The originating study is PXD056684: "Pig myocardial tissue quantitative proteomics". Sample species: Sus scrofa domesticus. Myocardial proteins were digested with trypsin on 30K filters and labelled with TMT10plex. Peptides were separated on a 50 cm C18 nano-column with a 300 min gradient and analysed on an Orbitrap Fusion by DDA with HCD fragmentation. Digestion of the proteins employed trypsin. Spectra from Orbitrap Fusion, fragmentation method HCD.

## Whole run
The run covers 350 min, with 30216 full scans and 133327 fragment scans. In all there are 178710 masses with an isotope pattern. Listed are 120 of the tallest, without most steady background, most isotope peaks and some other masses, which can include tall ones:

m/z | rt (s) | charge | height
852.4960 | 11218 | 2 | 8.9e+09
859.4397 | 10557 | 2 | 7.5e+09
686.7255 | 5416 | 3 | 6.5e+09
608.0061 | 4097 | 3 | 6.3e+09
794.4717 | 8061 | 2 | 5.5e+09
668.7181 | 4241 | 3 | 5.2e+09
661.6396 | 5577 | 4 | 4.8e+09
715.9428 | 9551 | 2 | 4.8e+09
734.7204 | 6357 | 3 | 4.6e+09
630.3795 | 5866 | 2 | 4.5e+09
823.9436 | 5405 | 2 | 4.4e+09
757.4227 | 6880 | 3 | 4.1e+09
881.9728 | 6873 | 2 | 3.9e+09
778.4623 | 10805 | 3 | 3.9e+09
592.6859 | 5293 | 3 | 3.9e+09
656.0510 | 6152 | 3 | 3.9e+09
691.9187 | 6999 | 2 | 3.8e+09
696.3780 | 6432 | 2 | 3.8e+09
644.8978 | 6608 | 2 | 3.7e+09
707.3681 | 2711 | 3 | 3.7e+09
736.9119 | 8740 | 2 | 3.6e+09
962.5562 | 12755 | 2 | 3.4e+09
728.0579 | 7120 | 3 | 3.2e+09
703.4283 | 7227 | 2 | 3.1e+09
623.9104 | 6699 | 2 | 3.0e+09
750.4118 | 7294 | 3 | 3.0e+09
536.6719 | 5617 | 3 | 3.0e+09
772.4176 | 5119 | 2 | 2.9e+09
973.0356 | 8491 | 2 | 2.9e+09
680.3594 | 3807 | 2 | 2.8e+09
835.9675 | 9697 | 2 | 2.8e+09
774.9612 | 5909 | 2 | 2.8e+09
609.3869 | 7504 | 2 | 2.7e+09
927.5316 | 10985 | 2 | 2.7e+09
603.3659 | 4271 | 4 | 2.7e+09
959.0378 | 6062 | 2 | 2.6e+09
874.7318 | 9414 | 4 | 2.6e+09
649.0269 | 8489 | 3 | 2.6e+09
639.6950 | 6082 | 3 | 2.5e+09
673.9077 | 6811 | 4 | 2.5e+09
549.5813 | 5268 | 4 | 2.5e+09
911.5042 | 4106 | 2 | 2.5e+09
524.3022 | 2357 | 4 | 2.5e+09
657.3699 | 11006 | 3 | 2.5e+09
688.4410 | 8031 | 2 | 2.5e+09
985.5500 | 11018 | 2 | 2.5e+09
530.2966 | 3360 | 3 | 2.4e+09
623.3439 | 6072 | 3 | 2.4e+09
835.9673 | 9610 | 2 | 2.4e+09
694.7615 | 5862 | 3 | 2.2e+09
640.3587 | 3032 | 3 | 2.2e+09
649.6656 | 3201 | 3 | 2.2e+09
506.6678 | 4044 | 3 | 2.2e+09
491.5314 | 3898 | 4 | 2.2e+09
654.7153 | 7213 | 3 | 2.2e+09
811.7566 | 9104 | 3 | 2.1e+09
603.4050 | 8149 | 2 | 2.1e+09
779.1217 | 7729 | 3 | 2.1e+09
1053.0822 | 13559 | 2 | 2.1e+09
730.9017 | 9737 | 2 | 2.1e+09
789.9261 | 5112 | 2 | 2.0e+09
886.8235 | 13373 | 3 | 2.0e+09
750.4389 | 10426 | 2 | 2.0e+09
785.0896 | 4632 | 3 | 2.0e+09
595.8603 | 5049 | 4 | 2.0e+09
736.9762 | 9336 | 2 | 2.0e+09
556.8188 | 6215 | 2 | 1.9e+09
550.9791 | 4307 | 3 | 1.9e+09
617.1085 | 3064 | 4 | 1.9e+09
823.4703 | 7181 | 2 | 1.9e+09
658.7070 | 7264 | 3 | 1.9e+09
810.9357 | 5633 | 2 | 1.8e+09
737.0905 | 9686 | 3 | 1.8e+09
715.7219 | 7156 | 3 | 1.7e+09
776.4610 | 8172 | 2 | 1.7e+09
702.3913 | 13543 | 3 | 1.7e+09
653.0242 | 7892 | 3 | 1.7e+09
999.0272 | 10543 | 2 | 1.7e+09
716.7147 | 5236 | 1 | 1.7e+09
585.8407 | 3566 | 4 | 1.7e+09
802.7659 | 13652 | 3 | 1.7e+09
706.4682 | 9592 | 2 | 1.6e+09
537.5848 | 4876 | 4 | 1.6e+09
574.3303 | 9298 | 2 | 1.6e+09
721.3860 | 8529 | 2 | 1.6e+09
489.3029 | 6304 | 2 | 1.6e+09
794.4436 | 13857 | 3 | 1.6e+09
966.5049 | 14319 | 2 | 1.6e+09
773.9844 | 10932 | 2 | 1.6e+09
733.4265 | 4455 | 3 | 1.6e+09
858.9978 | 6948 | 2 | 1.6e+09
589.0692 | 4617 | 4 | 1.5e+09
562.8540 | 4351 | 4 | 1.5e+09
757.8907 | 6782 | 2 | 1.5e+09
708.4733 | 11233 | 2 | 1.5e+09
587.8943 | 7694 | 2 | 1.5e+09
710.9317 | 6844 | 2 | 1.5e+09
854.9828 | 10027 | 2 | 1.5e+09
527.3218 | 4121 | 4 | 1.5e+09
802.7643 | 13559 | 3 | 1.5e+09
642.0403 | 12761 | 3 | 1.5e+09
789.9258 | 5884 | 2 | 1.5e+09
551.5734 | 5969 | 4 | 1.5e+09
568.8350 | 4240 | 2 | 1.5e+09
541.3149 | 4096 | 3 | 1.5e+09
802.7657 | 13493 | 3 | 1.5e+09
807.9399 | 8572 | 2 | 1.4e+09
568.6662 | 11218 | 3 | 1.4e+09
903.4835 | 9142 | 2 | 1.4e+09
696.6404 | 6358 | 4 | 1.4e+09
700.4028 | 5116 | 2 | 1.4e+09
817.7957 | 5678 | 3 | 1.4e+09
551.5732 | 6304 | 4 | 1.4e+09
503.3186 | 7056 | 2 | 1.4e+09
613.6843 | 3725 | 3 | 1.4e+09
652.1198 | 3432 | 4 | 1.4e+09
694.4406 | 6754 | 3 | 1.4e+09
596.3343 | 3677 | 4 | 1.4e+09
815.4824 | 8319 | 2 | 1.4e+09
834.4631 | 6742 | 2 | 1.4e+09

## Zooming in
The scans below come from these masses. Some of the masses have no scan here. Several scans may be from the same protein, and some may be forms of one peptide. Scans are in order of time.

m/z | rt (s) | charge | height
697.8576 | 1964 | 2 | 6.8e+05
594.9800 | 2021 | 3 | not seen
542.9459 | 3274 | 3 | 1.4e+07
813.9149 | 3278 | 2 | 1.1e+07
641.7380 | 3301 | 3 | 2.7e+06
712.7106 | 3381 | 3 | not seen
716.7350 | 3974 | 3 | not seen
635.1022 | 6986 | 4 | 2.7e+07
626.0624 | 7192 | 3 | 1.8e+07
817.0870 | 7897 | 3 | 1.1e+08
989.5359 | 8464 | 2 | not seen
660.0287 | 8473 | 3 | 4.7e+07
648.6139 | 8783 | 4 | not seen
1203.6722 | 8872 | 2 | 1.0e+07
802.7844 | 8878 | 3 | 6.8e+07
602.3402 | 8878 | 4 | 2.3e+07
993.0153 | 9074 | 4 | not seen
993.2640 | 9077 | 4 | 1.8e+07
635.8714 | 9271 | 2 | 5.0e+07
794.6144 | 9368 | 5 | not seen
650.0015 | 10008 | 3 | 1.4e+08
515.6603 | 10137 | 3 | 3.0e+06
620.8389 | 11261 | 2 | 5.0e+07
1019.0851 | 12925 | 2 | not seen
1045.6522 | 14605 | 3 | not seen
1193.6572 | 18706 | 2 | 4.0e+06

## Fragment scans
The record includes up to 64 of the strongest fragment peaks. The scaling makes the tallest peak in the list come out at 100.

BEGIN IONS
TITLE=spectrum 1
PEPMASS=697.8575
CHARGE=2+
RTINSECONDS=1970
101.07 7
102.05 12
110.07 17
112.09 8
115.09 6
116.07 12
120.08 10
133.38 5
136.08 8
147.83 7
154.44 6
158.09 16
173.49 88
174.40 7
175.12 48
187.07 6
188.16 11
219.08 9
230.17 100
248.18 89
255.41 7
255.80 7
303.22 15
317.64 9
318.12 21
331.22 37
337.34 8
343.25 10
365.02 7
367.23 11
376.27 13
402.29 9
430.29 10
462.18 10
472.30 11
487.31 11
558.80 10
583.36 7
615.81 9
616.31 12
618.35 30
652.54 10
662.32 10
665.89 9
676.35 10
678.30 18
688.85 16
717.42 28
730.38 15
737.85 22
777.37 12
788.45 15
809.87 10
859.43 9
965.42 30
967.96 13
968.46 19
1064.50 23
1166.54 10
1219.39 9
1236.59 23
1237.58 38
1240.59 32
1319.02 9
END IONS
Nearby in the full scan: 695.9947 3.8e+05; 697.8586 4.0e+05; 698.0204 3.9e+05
Suggested sequence: (tmt)-TVGMVAQGSC(cam)R
Confidence: 99%
Peak labels: y1 = 175.12; y6 = 678.30; y7 = 777.37; y9 = 965.42; y10 = 1064.50; b1 = 331.22; b2 = 430.29; b3 = 487.31; b4 = 618.35; b5 = 717.42; b6 = 788.45; y1-NH3 = 158.09; y2-NH3 = 318.12; y4-NH3 = 462.18; a1 = 303.22; a2 = 402.29; precursor-H2O(2+) = 688.85; immonium Q = 101.07; immonium R-NH3 = 112.09; intact tag = 230.17

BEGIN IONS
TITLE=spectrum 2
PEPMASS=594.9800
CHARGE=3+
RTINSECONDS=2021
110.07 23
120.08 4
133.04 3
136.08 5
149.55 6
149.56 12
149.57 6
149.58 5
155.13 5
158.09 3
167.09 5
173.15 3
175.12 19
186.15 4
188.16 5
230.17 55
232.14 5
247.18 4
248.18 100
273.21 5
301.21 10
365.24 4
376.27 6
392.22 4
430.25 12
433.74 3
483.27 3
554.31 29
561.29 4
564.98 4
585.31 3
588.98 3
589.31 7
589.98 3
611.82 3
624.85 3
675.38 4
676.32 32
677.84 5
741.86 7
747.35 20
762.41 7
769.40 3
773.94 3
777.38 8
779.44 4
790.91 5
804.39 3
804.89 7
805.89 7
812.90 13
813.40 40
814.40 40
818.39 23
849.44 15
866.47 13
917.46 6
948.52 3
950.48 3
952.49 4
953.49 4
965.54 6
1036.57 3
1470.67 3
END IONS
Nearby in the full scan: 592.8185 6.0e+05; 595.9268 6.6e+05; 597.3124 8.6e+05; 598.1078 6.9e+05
Suggested sequence: (tmt)-AEMDAAVSSC(cam)K(tmt)R
Confidence: 99%
Peak labels: y1 = 175.12; y4 = 779.44; y5 = 866.47; y5(2+) = 433.74; y6 = 965.54; y6(2+) = 483.27; y7 = 1036.57; y8(2+) = 554.31; y9(2+) = 611.82; y11(2+) = 741.86; b1 = 301.21; b2 = 430.25; b3 = 561.29; b4 = 676.32; b5 = 747.35; b6 = 818.39; b7 = 917.46; y1-NH3 = 158.09; y3-NH3 = 675.38; y4-NH3 = 762.41; y5-NH3 = 849.44; a1 = 273.21; precursor-H2O(3+) = 588.98; precursor-NH3(3+) = 589.31; immonium C(cam) = 133.04; intact tag = 230.17

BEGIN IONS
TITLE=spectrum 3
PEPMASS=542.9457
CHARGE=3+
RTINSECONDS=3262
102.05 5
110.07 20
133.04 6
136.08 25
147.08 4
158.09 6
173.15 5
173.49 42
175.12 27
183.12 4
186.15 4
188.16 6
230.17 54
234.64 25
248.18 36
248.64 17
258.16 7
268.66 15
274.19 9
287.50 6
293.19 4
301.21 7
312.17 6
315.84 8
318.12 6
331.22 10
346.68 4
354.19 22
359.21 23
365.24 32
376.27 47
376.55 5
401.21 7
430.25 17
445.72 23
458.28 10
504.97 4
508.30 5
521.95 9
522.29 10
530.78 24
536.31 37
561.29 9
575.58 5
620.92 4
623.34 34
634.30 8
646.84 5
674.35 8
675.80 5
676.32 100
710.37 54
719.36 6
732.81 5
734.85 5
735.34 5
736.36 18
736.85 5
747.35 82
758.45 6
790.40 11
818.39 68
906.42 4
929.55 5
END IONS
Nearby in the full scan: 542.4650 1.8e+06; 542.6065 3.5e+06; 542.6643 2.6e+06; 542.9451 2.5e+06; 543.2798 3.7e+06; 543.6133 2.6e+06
Relative to scan 2, this peptide measures about 156.10 Da lighter. Shared peaks include that scan's b1, b2, b3, b4, b5 and b6. Shifted by that mass: that scan's y4 to 623.34 (y3 here), y5 to 710.37 (y4 here).
Suggested sequence: (tmt)-AEMDAAVSSC(cam)K(tmt)
Confidence: 99%
Peak labels: y1 = 376.27; y2 = 536.31; y2(2+) = 268.66; y3 = 623.34; y3(2+) = 312.17; y4 = 710.37; b1 = 301.21; b2 = 430.25; b3 = 561.29; b4 = 676.32; b5 = 747.35; b6 = 818.39; y4-H2O(2+) = 346.68; a5 = 719.36; a6 = 790.40; immonium E = 102.05; immonium C(cam) = 133.04; intact tag = 230.17

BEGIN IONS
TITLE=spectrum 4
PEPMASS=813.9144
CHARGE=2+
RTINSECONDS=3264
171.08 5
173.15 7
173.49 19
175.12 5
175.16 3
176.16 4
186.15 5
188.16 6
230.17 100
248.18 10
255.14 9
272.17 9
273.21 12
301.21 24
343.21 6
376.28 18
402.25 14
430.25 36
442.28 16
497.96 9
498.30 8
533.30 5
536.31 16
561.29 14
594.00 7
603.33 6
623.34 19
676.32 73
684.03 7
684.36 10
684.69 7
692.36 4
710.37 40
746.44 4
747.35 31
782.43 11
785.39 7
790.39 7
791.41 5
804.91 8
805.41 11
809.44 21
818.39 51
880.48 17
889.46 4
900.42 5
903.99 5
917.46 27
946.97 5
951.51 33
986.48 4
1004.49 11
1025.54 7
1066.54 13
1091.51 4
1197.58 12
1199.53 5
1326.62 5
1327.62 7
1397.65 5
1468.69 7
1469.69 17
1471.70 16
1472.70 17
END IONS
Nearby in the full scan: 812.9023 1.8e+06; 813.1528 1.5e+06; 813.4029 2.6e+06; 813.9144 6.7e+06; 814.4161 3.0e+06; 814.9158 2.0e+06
The same neutral mass as scan 3, at another charge and at about the same time. Recurring here: scan 3's b3, b4, b5, b6, y1, y2, y3 and y4.
Suggested sequence: (tmt)-AEMDAAVSSC(cam)K(tmt)
Confidence: 99%
Peak labels: y1 = 376.28; y2 = 536.31; y3 = 623.34; y4 = 710.37; y5 = 809.44; y6 = 880.48; y7 = 951.51; y8 = 1066.54; y9 = 1197.58; y10 = 1326.62; b1 = 301.21; b2 = 430.25; b3 = 561.29; b4 = 676.32; b5 = 747.35; b6 = 818.39; b7 = 917.46; b8 = 1004.49; b9 = 1091.51; y4-H2O = 692.36; b8-H2O = 986.48; a1 = 273.21; a2 = 402.25; a3 = 533.30; a6 = 790.39; a7 = 889.46; precursor-H2O(2+) = 804.91; precursor-NH3(2+) = 805.41; intact tag = 230.17; y10+i = 1327.62

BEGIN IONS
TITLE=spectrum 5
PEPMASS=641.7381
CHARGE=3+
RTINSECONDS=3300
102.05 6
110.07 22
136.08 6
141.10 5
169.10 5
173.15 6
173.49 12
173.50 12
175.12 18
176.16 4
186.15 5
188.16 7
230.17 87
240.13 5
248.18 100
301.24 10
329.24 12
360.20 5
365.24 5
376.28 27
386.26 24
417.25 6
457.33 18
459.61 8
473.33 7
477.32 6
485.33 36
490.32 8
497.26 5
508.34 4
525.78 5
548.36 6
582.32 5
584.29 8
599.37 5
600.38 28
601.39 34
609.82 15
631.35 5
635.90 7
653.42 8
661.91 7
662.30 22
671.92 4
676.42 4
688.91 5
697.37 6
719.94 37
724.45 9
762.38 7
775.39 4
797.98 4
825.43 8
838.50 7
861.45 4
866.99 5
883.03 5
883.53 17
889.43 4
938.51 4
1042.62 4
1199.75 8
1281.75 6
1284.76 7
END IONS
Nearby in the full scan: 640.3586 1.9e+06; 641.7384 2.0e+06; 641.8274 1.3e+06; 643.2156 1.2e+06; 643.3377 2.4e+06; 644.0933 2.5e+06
Suggested sequence: (tmt)-VGVPAAPSGK(tmt)PQK(tmt)
Confidence: 99%
Peak labels: y1 = 376.28; y3 = 601.39; y5(2+) = 508.34; y7 = 1199.75; y7(2+) = 600.38; y8(2+) = 635.90; y10(2+) = 719.94; y12(2+) = 797.98; b1 = 329.24; b2 = 386.26; b3 = 485.33; b5 = 653.42; b6 = 724.45; b10(2+) = 661.91; a1 = 301.24; a3 = 457.33; internal-PAA = 240.13; internal-PSGK(tmt) = 599.37; intact tag = 230.17

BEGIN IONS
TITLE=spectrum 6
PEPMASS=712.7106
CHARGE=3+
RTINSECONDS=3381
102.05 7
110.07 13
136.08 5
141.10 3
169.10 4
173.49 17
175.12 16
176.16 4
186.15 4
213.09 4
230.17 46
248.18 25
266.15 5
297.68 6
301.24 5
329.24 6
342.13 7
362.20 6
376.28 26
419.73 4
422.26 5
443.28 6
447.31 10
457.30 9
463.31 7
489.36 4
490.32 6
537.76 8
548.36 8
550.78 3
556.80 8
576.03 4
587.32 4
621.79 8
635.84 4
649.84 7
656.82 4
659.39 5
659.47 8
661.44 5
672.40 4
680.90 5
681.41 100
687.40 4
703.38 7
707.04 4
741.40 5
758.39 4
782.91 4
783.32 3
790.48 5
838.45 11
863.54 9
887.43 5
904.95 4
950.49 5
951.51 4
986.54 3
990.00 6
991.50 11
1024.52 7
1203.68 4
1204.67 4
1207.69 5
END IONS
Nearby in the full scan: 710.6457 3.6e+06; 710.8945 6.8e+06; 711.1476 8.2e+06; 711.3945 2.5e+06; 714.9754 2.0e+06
Suggested sequence: (tmt)-VNPFRPGDGEPPAAAGAQR
Confidence: 90%
Peak labels: y1 = 175.12; y8 = 741.40; y9 = 838.45; y9(2+) = 419.73; y11 = 1024.52; b1 = 329.24; b2 = 443.28; b4 = 687.40; b5(2+) = 422.26; b8(2+) = 556.80; b10(2+) = 649.84; a1 = 301.24; precursor-NH3(3+) = 707.04; immonium E = 102.05; intact tag = 230.17

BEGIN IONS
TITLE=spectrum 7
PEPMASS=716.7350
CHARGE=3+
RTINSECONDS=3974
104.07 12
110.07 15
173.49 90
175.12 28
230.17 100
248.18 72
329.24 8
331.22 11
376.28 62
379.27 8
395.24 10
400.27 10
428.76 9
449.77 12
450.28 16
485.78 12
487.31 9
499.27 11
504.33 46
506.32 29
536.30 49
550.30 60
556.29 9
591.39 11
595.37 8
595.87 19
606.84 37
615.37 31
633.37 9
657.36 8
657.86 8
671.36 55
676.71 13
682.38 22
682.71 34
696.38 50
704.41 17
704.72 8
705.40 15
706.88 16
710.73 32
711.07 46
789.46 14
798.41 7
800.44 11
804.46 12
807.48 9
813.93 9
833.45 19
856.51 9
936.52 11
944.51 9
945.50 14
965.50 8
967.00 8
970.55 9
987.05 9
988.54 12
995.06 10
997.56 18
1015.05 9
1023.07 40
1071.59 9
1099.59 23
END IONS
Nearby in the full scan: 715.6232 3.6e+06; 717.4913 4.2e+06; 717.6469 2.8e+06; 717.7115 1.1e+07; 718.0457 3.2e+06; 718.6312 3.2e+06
Suggested sequence: no reliable match

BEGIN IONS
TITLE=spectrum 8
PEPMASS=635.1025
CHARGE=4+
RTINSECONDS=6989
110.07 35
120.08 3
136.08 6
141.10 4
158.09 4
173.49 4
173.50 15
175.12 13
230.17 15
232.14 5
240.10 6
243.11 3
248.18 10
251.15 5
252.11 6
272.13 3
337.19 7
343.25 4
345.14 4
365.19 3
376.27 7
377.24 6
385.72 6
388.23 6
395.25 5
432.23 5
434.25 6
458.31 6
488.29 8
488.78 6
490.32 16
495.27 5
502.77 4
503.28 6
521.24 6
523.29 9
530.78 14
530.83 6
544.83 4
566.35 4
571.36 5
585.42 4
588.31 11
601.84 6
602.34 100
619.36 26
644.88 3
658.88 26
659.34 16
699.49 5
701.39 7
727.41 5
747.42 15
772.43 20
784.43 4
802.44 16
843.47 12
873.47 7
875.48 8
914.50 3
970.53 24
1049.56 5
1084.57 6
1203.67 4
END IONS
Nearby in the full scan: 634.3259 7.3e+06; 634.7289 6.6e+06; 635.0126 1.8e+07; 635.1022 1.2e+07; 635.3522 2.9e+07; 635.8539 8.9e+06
Suggested sequence: (tmt)-SDK(tmt)WIDIHNPATNELIGR
Confidence: 99%
Peak labels: y1 = 175.12; y2 = 232.14; y4 = 458.31; y6 = 701.39; y7 = 802.44; y8 = 873.47; y9 = 970.53; y10 = 1084.57; b2 = 432.23; b3(2+) = 395.25; b4(2+) = 488.29; b5(2+) = 544.83; b6 = 1203.67; b6(2+) = 602.34; b7(2+) = 658.88; b8(2+) = 727.41; b9(2+) = 784.43; b9(3+) = 523.29; y1-NH3 = 158.09; y12-NH3(2+) = 659.34; internal-IH = 251.15; internal-HN = 252.11; internal-TNE = 345.14; internal-IHN = 365.19; immonium H = 110.07; intact tag = 230.17
Likely interfering peptide: (tmt)-FLEQQNAALAAEVNR (3+), giving y3 = 388.23; b2 = 490.32; y5 = 588.31; b3 = 619.36; b4 = 747.42; y7 = 772.43; y8 = 843.47; b5 = 875.48; y9 = 914.50

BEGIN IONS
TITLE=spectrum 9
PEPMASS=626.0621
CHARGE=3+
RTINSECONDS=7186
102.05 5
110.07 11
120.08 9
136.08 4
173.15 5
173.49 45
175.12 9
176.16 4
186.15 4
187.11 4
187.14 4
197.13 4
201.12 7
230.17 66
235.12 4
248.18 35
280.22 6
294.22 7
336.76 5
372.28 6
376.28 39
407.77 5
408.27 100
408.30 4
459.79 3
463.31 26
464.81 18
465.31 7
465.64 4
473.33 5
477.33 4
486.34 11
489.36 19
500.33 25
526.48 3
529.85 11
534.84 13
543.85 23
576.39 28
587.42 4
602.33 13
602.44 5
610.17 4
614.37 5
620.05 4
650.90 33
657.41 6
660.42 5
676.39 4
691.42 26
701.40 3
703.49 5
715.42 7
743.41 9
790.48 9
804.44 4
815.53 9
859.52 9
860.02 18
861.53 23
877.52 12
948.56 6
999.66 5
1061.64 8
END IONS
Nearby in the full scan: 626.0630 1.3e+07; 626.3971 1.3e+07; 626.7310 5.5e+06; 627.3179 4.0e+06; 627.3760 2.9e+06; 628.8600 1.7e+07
Suggested sequence: (tmt)-K(tmt)LDLASVDLSK(tmt)
Confidence: 99%
Peak labels: y1 = 376.28; y2 = 463.31; y3 = 576.39; y4 = 691.42; y5 = 790.48; y6 = 877.52; y7 = 948.56; y8 = 1061.64; b1 = 587.42; b1(2+) = 294.22; b3 = 815.53; b3(2+) = 408.27; b4(2+) = 464.81; b5 = 999.66; b5(2+) = 500.33; b6(2+) = 543.85; b8(2+) = 650.90; b6-H2O(2+) = 534.84; precursor-H2O(3+) = 620.05; internal-SV = 187.11; internal-LS = 201.12; intact tag = 230.17

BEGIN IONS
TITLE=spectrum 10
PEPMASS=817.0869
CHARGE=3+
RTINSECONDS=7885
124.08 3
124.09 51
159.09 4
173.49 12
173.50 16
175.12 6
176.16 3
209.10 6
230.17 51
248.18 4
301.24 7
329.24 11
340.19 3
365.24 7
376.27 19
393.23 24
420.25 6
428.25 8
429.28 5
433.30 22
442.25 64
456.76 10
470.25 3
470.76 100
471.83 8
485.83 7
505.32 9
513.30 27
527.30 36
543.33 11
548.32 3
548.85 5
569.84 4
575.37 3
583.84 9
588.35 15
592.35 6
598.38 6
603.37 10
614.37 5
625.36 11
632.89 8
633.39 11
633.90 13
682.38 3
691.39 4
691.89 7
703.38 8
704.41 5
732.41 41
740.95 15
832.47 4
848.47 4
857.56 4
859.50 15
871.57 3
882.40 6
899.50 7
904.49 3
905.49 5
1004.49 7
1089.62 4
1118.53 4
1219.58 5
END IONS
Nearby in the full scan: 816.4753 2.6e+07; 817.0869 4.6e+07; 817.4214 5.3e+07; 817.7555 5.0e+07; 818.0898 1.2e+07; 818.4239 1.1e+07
Suggested sequence: no confident match

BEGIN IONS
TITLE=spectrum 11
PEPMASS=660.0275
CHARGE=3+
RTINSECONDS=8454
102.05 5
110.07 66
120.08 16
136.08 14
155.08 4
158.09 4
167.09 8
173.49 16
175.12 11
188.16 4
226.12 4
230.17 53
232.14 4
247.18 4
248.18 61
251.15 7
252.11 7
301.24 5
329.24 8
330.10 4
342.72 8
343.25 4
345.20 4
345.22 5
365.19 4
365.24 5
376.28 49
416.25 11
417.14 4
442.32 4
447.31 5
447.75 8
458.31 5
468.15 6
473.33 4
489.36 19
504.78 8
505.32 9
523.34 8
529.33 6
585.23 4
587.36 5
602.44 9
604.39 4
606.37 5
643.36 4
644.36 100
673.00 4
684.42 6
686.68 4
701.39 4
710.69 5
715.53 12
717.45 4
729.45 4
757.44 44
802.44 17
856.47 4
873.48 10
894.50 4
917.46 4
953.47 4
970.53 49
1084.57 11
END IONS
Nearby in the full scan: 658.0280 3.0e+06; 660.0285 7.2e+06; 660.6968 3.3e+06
Compared with scan 8, the neutral mass is about 559.32 Da lighter. The peaks in common include that scan's y1, y2, y4, y6, y7, y8, y9 and y10. Moved by the same mass, divided by the ion's charge: scan 8's b6 to 644.36 (b3 here), b8(2+) to 447.75 (b5(2+) here), b9(2+) to 504.78 (b6(2+) here).
Suggested sequence: (tmt)-WIDIHNPATNELIGR
Confidence: 99%
Peak labels: y1 = 175.12; y2 = 232.14; y3 = 345.22; y4 = 458.31; y6 = 701.39; y7 = 802.44; y8 = 873.48; y9 = 970.53; y10 = 1084.57; b1 = 416.25; b2 = 529.33; b3 = 644.36; b4 = 757.44; b5 = 894.50; b5(2+) = 447.75; b6(2+) = 504.78; y1-NH3 = 158.09; a4 = 729.45; internal-IH = 251.15; internal-HN = 252.11; internal-IHN = 365.19; immonium E = 102.05; immonium H = 110.07; intact tag = 230.17

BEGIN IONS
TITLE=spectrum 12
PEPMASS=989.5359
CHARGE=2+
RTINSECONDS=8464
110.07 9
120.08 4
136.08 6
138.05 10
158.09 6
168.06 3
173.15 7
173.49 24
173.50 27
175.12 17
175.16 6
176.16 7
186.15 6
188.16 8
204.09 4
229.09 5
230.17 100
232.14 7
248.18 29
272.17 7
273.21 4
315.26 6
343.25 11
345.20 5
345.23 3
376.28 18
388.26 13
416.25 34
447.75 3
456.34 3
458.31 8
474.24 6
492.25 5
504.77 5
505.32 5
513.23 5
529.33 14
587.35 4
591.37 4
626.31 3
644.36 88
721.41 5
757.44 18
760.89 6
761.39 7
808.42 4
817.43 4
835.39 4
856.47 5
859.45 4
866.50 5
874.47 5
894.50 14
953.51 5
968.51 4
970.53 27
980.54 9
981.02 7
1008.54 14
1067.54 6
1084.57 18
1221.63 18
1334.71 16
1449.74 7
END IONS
The same neutral mass as scan 11, in a different charge state and at about the same time. The peaks in common include that scan's b4, b5, y1, y2, y3, y4, y9 and y10.
Suggested sequence: (tmt)-WIDIHNPATNELIGR
Confidence: 99%
Peak labels: y1 = 175.12; y2 = 232.14; y3 = 345.23; y4 = 458.31; y5 = 587.35; y9 = 970.53; y10 = 1084.57; y11 = 1221.63; y12 = 1334.71; y13 = 1449.74; b1 = 416.25; b2 = 529.33; b3 = 644.36; b4 = 757.44; b5 = 894.50; b6 = 1008.54; b11(2+) = 760.89; b12(2+) = 817.43; y1-NH3 = 158.09; y10-NH3 = 1067.54; b12-H2O(2+) = 808.42; a1 = 388.26; a5 = 866.50; precursor-NH3(2+) = 981.02; internal-PATNE = 513.23; internal-PATNEL = 626.31; immonium H = 110.07; intact tag = 230.17; b11(2+)+i = 761.39

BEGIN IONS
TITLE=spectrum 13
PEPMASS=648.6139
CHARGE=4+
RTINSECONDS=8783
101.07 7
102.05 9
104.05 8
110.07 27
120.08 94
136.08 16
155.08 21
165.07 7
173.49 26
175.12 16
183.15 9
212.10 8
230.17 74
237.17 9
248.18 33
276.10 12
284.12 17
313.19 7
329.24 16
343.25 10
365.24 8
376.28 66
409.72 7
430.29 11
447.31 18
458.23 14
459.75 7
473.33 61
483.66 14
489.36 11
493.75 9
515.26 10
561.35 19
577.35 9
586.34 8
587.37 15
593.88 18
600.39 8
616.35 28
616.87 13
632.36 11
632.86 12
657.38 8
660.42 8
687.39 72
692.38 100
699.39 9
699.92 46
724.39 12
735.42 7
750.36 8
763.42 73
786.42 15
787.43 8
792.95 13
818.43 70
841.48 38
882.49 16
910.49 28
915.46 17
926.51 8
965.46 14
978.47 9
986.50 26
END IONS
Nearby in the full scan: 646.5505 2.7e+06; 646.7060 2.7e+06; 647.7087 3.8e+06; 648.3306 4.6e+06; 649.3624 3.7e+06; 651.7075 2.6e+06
Suggested sequence: (tmt)-VTFDAFPGEPDK(tmt)ELNPK(tmt)
Confidence: 99%
Peak labels: y1 = 376.28; y2 = 473.33; y2(2+) = 237.17; y3 = 587.37; y6(2+) = 593.88; y8(2+) = 699.92; y10(2+) = 792.95; y11(2+) = 841.48; b1 = 329.24; b2 = 430.29; b3 = 577.35; b4 = 692.38; b5 = 763.42; b6 = 910.49; a5 = 735.42; a6 = 882.49; internal-PG = 155.08; internal-NP = 212.10; internal-PGE = 284.12; internal-K(tmt)EL = 600.39; internal-EPDK(tmt) = 699.39; internal-PDK(tmt)ELN = 926.51; immonium E = 102.05; immonium F = 120.08; intact tag = 230.17
Likely interfering peptide: (tmt)-LQDAEEAVEAVNAK(tmt) (3+), giving y2 = 447.31; y3 = 561.35; b3 = 586.34; b4 = 657.38; y4 = 660.42; b5 = 786.42; b6 = 915.46; b7 = 986.50

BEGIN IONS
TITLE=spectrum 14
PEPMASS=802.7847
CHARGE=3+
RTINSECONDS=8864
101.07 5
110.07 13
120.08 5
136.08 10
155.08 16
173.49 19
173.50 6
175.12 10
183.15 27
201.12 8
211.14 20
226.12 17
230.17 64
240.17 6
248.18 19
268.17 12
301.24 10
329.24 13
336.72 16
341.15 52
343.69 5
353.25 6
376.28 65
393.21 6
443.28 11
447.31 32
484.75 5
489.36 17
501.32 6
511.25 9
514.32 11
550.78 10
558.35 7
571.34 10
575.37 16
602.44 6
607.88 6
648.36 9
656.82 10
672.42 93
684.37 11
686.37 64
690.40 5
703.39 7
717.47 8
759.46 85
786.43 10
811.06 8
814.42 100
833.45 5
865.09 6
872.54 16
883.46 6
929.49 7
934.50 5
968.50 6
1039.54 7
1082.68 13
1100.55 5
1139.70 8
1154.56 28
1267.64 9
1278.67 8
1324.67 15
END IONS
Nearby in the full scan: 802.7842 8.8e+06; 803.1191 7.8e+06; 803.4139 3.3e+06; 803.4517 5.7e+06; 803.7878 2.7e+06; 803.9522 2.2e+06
Suggested sequence: (tmt)-VNAGDQPGADLGPLISPQAK(tmt)
Confidence: 99%
Peak labels: y1 = 376.28; y2 = 447.31; y3 = 575.37; y4 = 672.42; y4(2+) = 336.72; y5 = 759.46; y6 = 872.54; y8 = 1082.68; y9 = 1139.70; b1 = 329.24; b2 = 443.28; b3 = 514.32; b4 = 571.34; b5 = 686.37; b6 = 814.42; b8 = 968.50; b9 = 1039.54; b10 = 1154.56; b11 = 1267.64; b12 = 1324.67; y3-NH3 = 558.35; a1 = 301.24; a6 = 786.43; internal-PG = 155.08; internal-PL-CO = 183.15; internal-IS = 201.12; internal-PL = 211.14; internal-QP = 226.12; internal-LGP = 268.17; internal-DQP = 341.15; internal-PGADLG = 511.25; immonium Q = 101.07; intact tag = 230.17

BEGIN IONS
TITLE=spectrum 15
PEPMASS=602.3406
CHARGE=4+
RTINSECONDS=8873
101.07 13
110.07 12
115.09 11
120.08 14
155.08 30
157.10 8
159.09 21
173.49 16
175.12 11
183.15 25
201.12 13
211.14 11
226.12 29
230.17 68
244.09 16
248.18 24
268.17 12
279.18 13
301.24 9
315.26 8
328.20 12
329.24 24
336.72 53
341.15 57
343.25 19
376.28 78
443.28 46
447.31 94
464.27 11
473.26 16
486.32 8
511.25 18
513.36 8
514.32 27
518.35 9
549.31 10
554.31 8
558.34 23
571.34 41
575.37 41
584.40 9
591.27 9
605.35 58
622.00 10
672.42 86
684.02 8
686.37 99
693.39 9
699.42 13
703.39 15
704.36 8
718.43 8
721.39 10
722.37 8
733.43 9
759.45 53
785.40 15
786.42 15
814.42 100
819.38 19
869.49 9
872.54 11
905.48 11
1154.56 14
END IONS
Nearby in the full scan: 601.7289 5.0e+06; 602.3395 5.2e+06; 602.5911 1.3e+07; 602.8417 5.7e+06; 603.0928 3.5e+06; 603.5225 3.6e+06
Same neutral mass as scan 14, in a different charge state and at about the same time. Shared peaks include that scan's b10, y1, y2, y3, y4, y4(2+), y5 and y6.
Suggested sequence: (tmt)-VNAGDQPGADLGPLISPQAK(tmt)
Confidence: 99%
Peak labels: y1 = 376.28; y2 = 447.31; y3 = 575.37; y4 = 672.42; y4(2+) = 336.72; y5 = 759.45; y6 = 872.54; b1 = 329.24; b2 = 443.28; b3 = 514.32; b4 = 571.34; b5 = 686.37; b6 = 814.42; b10 = 1154.56; y3-NH3 = 558.34; y4-NH3(2+) = 328.20; b4-NH3 = 554.31; a1 = 301.24; a3 = 486.32; internal-PG = 155.08; internal-PL-CO = 183.15; internal-IS = 201.12; internal-PL = 211.14; internal-QP = 226.12; internal-DQ = 244.09; internal-LGP = 268.17; internal-DQP = 341.15; internal-PGADLG = 511.25; immonium Q = 101.07; intact tag = 230.17

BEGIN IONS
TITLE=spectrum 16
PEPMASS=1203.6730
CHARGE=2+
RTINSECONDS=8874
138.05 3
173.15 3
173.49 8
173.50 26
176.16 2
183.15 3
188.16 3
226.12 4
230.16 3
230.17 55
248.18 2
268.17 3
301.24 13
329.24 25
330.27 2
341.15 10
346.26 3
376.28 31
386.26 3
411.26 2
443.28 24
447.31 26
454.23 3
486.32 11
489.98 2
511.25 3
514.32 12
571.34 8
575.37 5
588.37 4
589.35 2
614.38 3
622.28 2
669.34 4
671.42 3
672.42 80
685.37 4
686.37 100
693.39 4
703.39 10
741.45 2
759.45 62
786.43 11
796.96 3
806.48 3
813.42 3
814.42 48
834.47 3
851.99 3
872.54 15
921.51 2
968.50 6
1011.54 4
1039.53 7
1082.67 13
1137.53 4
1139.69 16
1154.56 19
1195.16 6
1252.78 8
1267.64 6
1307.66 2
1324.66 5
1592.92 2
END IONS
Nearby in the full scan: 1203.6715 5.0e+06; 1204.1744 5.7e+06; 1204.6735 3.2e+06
The same neutral mass as scan 14, at another charge and at about the same time. Shared peaks include scan 14's y1, y2, y3, y4, y5, y6, y8 and y9.
Suggested sequence: (tmt)-VNAGDQPGADLGPLISPQAK(tmt)
Confidence: 99%
Peak labels: y1 = 376.28; y2 = 447.31; y3 = 575.37; y4 = 672.42; y5 = 759.45; y6 = 872.54; y8 = 1082.67; y9 = 1139.69; y10 = 1252.78; y14 = 1592.92; y14(2+) = 796.96; b1 = 329.24; b2 = 443.28; b3 = 514.32; b4 = 571.34; b5 = 686.37; b6 = 814.42; b8 = 968.50; b9 = 1039.53; b10 = 1154.56; b11 = 1267.64; b12 = 1324.66; y5-H2O = 741.45; y15-H2O(2+) = 851.99; b5-NH3 = 669.34; b10-NH3 = 1137.53; a1 = 301.24; a3 = 486.32; a6 = 786.43; a9 = 1011.54; precursor-NH3(2+) = 1195.16; internal-QP = 226.12; internal-LGP = 268.17; internal-DQP = 341.15; internal-PLIS = 411.26; internal-PGADL = 454.23; internal-PGADLG = 511.25; intact tag = 230.17

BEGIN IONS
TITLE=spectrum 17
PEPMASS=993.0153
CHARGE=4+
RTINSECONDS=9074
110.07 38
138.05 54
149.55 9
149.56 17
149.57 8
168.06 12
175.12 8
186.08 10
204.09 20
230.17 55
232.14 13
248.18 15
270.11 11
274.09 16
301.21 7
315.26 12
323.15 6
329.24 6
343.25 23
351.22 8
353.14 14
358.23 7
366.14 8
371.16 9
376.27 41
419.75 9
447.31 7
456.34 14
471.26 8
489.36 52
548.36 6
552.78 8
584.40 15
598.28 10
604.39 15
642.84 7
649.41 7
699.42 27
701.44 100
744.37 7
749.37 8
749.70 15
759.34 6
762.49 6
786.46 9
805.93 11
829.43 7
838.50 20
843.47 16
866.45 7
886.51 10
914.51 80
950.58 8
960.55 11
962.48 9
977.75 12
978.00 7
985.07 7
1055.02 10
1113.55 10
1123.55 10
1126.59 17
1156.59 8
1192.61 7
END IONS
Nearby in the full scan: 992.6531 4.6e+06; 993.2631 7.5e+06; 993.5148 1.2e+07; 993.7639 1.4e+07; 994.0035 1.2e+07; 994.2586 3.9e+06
Suggested sequence: (tmt)-LLQDSGAPDGTLNVIHGQHEAVNFIC(cam)DHPDIK(tmt)
Confidence: 99%
Peak labels: y1 = 376.27; y2 = 489.36; y3 = 604.39; y4 = 701.44; y4(2+) = 351.22; y5 = 838.50; y5(2+) = 419.75; y7 = 1113.55; y10(2+) = 744.37; y12(2+) = 829.43; y14(2+) = 962.48; y16(2+) = 1055.02; y17(2+) = 1123.55; y17(3+) = 749.37; b1 = 343.25; b2 = 456.34; b3 = 584.40; b4 = 699.42; b5 = 786.46; b6 = 843.47; b7 = 914.51; b9 = 1126.59; b20(2+) = 1156.59; a1 = 315.26; a7 = 886.51; internal-PDG = 270.11; internal-HGQ = 323.15; internal-PDGT = 371.16; internal-PDGTLN = 598.28; immonium H = 110.07; intact tag = 230.17; y17(3+)+i = 749.70

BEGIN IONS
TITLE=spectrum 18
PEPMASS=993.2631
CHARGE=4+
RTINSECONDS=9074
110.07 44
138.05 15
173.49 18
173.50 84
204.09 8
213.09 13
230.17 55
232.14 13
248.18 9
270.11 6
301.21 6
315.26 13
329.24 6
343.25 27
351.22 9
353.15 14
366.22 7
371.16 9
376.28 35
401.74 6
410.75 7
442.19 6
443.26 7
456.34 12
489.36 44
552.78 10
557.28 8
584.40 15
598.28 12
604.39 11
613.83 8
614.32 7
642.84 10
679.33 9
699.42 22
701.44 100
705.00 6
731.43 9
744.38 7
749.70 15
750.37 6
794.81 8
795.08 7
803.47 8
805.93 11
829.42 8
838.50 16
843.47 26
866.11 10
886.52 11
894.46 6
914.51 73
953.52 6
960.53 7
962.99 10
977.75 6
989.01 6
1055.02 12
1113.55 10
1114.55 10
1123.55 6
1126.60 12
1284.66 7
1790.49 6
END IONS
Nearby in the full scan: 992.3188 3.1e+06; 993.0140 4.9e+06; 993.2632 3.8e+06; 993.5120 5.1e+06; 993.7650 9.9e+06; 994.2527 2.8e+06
Suggested sequence: (tmt)-LLQDSGAPDGTLNVIHGQHEAVNFIC(cam)DHPDIK(tmt) with an M+1 precursor
Confidence: 98%
Peak labels: y1 = 376.28; y2 = 489.36; y3 = 604.39; y4 = 701.44; y4(2+) = 351.22; y5 = 838.50; y6 = 953.52; y7 = 1113.55; y7(2+) = 557.28; y8(2+) = 613.83; y10(2+) = 744.38; y12(2+) = 829.42; y16(2+) = 1055.02; y17(2+) = 1123.55; b1 = 343.25; b2 = 456.34; b3 = 584.40; b4 = 699.42; b6 = 843.47; b7 = 914.51; b9 = 1126.60; b11 = 1284.66; b21(3+) = 795.08; b23(3+) = 866.11; y5-H2O(2+) = 410.75; y17-H2O(2+) = 1114.55; a1 = 315.26; a7 = 886.52; internal-PD = 213.09; internal-PDG = 270.11; internal-PDGT = 371.16; internal-PDGTLN = 598.28; immonium H = 110.07; intact tag = 230.17

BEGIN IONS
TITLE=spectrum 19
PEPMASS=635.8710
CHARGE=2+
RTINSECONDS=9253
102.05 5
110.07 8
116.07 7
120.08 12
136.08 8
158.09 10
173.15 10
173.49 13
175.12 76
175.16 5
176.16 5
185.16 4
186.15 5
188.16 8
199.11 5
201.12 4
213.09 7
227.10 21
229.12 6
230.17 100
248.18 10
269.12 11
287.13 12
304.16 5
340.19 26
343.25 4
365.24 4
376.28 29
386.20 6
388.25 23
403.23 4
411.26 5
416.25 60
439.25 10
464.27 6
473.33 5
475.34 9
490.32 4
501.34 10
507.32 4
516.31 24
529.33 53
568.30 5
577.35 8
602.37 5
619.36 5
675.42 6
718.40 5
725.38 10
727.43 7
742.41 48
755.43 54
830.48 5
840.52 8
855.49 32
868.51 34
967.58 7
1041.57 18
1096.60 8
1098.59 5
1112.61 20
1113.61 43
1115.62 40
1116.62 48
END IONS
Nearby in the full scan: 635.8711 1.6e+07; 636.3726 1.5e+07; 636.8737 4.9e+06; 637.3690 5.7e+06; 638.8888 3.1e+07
Suggested sequence: (tmt)-WLPELVER
Confidence: 99%
Peak labels: y1 = 175.12; y2 = 304.16; y3 = 403.23; y4 = 516.31; y6 = 742.41; y7 = 855.49; b1 = 416.25; b2 = 529.33; b4 = 755.43; b5 = 868.51; b6 = 967.58; y1-NH3 = 158.09; y2-NH3 = 287.13; y3-NH3 = 386.20; y6-NH3 = 725.38; a1 = 388.25; a2 = 501.34; a4 = 727.43; a5 = 840.52; internal-PE-CO = 199.11; internal-VE-CO = 201.12; internal-PE = 227.10; internal-VE = 229.12; internal-LPE = 340.19; internal-PELV = 439.25; internal-PELVE = 568.30; immonium E = 102.05; intact tag = 230.17

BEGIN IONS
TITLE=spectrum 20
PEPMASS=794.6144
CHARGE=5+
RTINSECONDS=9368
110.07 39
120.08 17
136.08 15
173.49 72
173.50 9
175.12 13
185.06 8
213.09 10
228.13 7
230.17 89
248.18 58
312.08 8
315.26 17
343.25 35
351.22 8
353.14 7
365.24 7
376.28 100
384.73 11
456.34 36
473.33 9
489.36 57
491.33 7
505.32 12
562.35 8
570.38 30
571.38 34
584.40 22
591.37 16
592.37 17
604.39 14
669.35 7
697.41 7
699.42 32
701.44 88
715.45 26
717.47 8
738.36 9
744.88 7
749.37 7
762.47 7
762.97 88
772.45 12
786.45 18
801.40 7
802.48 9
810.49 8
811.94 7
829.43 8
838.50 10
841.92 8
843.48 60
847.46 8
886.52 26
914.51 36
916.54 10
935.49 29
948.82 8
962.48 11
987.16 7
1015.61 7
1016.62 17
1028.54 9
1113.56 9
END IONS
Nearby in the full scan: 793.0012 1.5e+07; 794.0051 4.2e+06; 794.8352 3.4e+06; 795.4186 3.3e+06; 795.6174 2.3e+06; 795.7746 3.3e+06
Same neutral mass as scan 17, in a different charge state, but 5 min later. Recurring here: scan 17's y3, y4, y4(2+), y5, y7, y12(2+), y14(2+) and y17(3+).
Suggested sequence: (tmt)-LLQDSGAPDGTLNVIHGQHEAVNFIC(cam)DHPDIK(tmt)
Confidence: 99%
Peak labels: y1 = 376.28; y2 = 489.36; y3 = 604.39; y4 = 701.44; y4(2+) = 351.22; y5 = 838.50; y7 = 1113.56; y12(2+) = 829.43; y14(2+) = 962.48; y17(3+) = 749.37; b1 = 343.25; b2 = 456.34; b3 = 584.40; b4 = 699.42; b5 = 786.45; b6 = 843.48; b7 = 914.51; a1 = 315.26; a7 = 886.52; internal-PD = 213.09; internal-LN = 228.13; immonium H = 110.07; immonium F = 120.08; intact tag = 230.17

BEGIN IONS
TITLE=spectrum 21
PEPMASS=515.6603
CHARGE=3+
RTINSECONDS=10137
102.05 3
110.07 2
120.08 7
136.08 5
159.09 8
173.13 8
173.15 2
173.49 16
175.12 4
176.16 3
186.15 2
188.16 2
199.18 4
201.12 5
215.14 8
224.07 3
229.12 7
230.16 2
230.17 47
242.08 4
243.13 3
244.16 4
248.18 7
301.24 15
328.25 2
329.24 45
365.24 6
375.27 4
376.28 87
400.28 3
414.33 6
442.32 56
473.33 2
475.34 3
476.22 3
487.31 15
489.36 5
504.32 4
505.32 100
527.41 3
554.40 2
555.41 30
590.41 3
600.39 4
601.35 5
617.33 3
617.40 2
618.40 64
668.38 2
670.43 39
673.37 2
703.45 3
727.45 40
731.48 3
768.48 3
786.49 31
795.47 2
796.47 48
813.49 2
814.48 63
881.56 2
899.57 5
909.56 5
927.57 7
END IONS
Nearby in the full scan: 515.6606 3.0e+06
Suggested sequence: (tmt)-VILDGSILEK(tmt)
Confidence: 99%
Peak labels: y1 = 376.28; y2 = 505.32; y3 = 618.40; y4 = 731.48; b1 = 329.24; b2 = 442.32; b3 = 555.41; b4 = 670.43; b5 = 727.45; b6 = 814.48; b7 = 927.57; y2-H2O = 487.31; y2-H2O(2+) = 244.16; y3-H2O = 600.39; b6-H2O = 796.47; b7-H2O = 909.56; a1 = 301.24; a2 = 414.33; a3 = 527.41; a6 = 786.49; a7 = 899.57; internal-SI-CO = 173.13; internal-SI = 201.12; internal-LE-CO = 215.14; internal-LD = 229.12; internal-LE = 243.13; immonium E = 102.05; intact tag = 230.17

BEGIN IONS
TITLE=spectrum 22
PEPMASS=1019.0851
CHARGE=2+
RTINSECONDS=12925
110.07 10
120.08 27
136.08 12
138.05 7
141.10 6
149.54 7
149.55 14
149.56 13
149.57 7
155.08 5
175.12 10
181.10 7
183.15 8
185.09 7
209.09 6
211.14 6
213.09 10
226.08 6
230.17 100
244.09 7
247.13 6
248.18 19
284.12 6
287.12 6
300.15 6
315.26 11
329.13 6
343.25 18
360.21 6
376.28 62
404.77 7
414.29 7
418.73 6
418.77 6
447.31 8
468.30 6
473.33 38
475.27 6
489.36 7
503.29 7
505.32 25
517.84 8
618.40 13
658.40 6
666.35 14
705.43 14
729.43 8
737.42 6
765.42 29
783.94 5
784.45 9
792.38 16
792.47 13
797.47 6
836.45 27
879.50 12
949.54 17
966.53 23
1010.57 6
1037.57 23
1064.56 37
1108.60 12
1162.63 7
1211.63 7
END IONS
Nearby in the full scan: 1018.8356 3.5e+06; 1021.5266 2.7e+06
Suggested sequence: no peptide assigned

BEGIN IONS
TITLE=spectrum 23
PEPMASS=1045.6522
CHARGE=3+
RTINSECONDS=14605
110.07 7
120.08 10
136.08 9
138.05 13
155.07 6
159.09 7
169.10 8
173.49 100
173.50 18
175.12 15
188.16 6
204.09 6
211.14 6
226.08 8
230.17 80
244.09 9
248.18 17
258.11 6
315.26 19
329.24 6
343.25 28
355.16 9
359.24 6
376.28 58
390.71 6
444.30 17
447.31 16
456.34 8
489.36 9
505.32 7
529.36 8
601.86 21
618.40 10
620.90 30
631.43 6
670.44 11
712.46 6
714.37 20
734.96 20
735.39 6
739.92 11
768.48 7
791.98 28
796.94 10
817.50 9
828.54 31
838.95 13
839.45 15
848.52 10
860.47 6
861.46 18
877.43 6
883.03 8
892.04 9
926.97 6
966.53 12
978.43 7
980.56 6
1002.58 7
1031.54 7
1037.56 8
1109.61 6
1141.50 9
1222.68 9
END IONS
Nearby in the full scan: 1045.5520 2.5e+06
Suggested sequence: (tmt)-IK(tmt)PTTLQVENISIGGVVVPLELK(tmt)
Confidence: 99%
Peak labels: y1 = 376.28; y2 = 489.36; y3 = 618.40; y5 = 828.54; b1 = 343.25; b7(2+) = 620.90; b8(2+) = 670.44; b9(2+) = 734.96; b10(2+) = 791.98; b11(2+) = 848.52; b12(2+) = 892.04; y13-NH3(2+) = 768.48; b12-H2O(2+) = 883.03; a1 = 315.26; intact tag = 230.17

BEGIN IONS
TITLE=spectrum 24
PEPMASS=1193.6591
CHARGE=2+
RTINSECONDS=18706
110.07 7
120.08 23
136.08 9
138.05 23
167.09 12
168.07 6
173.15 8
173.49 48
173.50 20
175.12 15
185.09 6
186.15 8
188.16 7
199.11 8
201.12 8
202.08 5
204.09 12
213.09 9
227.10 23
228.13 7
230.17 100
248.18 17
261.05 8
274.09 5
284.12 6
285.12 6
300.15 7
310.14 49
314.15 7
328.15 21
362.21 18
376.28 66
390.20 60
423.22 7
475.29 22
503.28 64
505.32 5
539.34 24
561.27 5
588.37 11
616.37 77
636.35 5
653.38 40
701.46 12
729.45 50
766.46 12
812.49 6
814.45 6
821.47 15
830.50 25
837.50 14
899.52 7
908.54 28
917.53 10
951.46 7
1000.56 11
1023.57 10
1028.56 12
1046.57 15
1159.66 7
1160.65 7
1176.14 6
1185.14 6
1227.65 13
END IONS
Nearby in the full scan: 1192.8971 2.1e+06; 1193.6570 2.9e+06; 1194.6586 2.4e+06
Suggested sequence: (tmt)-C(cam)LLLTSELGFDAAINYK(tmt)
Confidence: 99%
Peak labels: y1 = 376.28; y2 = 539.34; y3 = 653.38; y4 = 766.46; y5 = 837.50; y6 = 908.54; y7 = 1023.57; y9 = 1227.65; b1 = 390.20; b2 = 503.28; b3 = 616.37; b4 = 729.45; b5 = 830.50; b6 = 917.53; b7 = 1046.57; b8 = 1159.66; y3-NH3 = 636.35; b5-H2O = 812.49; b6-H2O = 899.52; b7-H2O = 1028.56; a1 = 362.21; a2 = 475.29; a3 = 588.37; a4 = 701.46; precursor-NH3(2+) = 1185.14; internal-IN = 228.13; internal-ELG = 300.15; immonium F = 120.08; immonium Y = 136.08; intact tag = 230.17; b8+i = 1160.65

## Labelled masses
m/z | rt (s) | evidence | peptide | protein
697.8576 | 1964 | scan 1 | (tmt)-TVGMVAQGSC(cam)R | OBSCN
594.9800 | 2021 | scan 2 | (tmt)-AEMDAAVSSC(cam)K(tmt)R | ALDH6A1
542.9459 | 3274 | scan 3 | (tmt)-AEMDAAVSSC(cam)K(tmt) | ALDH6A1
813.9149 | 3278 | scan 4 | (tmt)-AEMDAAVSSC(cam)K(tmt) | ALDH6A1
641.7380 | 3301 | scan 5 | (tmt)-VGVPAAPSGK(tmt)PQK(tmt) | OBSCN
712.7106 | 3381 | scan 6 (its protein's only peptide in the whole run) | (tmt)-VNPFRPGDGEPPAAAGAQR | Zyxin (A0A4X1V078) (rests on one peptide)
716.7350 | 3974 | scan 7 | unknown | -
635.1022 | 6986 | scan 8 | (tmt)-SDK(tmt)WIDIHNPATNELIGR | ALDH6A1
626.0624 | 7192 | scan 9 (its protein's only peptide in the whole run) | (tmt)-K(tmt)LDLASVDLSK(tmt) | CDNF (rests on one peptide)
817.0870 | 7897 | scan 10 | unknown | -
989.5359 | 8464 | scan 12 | (tmt)-WIDIHNPATNELIGR | ALDH6A1
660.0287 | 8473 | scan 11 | (tmt)-WIDIHNPATNELIGR | ALDH6A1
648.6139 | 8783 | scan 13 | (tmt)-VTFDAFPGEPDK(tmt)ELNPK(tmt) | AIMP1
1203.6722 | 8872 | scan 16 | (tmt)-VNAGDQPGADLGPLISPQAK(tmt) | ALDH6A1
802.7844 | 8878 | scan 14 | (tmt)-VNAGDQPGADLGPLISPQAK(tmt) | ALDH6A1
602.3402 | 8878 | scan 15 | (tmt)-VNAGDQPGADLGPLISPQAK(tmt) | ALDH6A1
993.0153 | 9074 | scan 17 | (tmt)-LLQDSGAPDGTLNVIHGQHEAVNFIC(cam)DHPDIK(tmt) | ALDH6A1
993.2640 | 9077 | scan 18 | (tmt)-LLQDSGAPDGTLNVIHGQHEAVNFIC(cam)DHPDIK(tmt) with an M+1 precursor | ALDH6A1
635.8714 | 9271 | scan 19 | (tmt)-WLPELVER | ALDH6A1
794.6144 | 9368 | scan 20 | (tmt)-LLQDSGAPDGTLNVIHGQHEAVNFIC(cam)DHPDIK(tmt) | ALDH6A1
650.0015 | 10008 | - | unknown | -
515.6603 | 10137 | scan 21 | (tmt)-VILDGSILEK(tmt) | PTGR2
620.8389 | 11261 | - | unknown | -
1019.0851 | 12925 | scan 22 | unknown | -
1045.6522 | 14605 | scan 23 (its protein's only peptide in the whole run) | (tmt)-IK(tmt)PTTLQVENISIGGVVVPLELK(tmt) | CNRIP1 (rests on one peptide)
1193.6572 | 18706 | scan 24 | (tmt)-C(cam)LLLTSELGFDAAINYK(tmt) | PTGR2

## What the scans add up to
- Scans 1 and 5: 2 peptides of Obscurin (OBSCN, A0A8W4FR76). These scans cover residues 2568-2578 and 5339-5351 of its 8319 residues.
- Scans 2, 3, 4, 8, 11, 12, 14, 15, 16, 17, 18, 19 and 20: 7 peptides of Methylmalonate-semialdehyde/malonate-semialdehyde dehydrogenase [acylating], mitochondrial (ALDH6A1, A0A8D1DYX8). These scans cover residues 52-69, 76-87, 223-254, 331-338 and 344-363 of its 534 residues.
- Scans 21 and 24: 2 peptides of Prostaglandin reductase 2 (PTGR2, A0A8D0QAL7). These scans cover residues 107-116 and 193-209 of its 351 residues.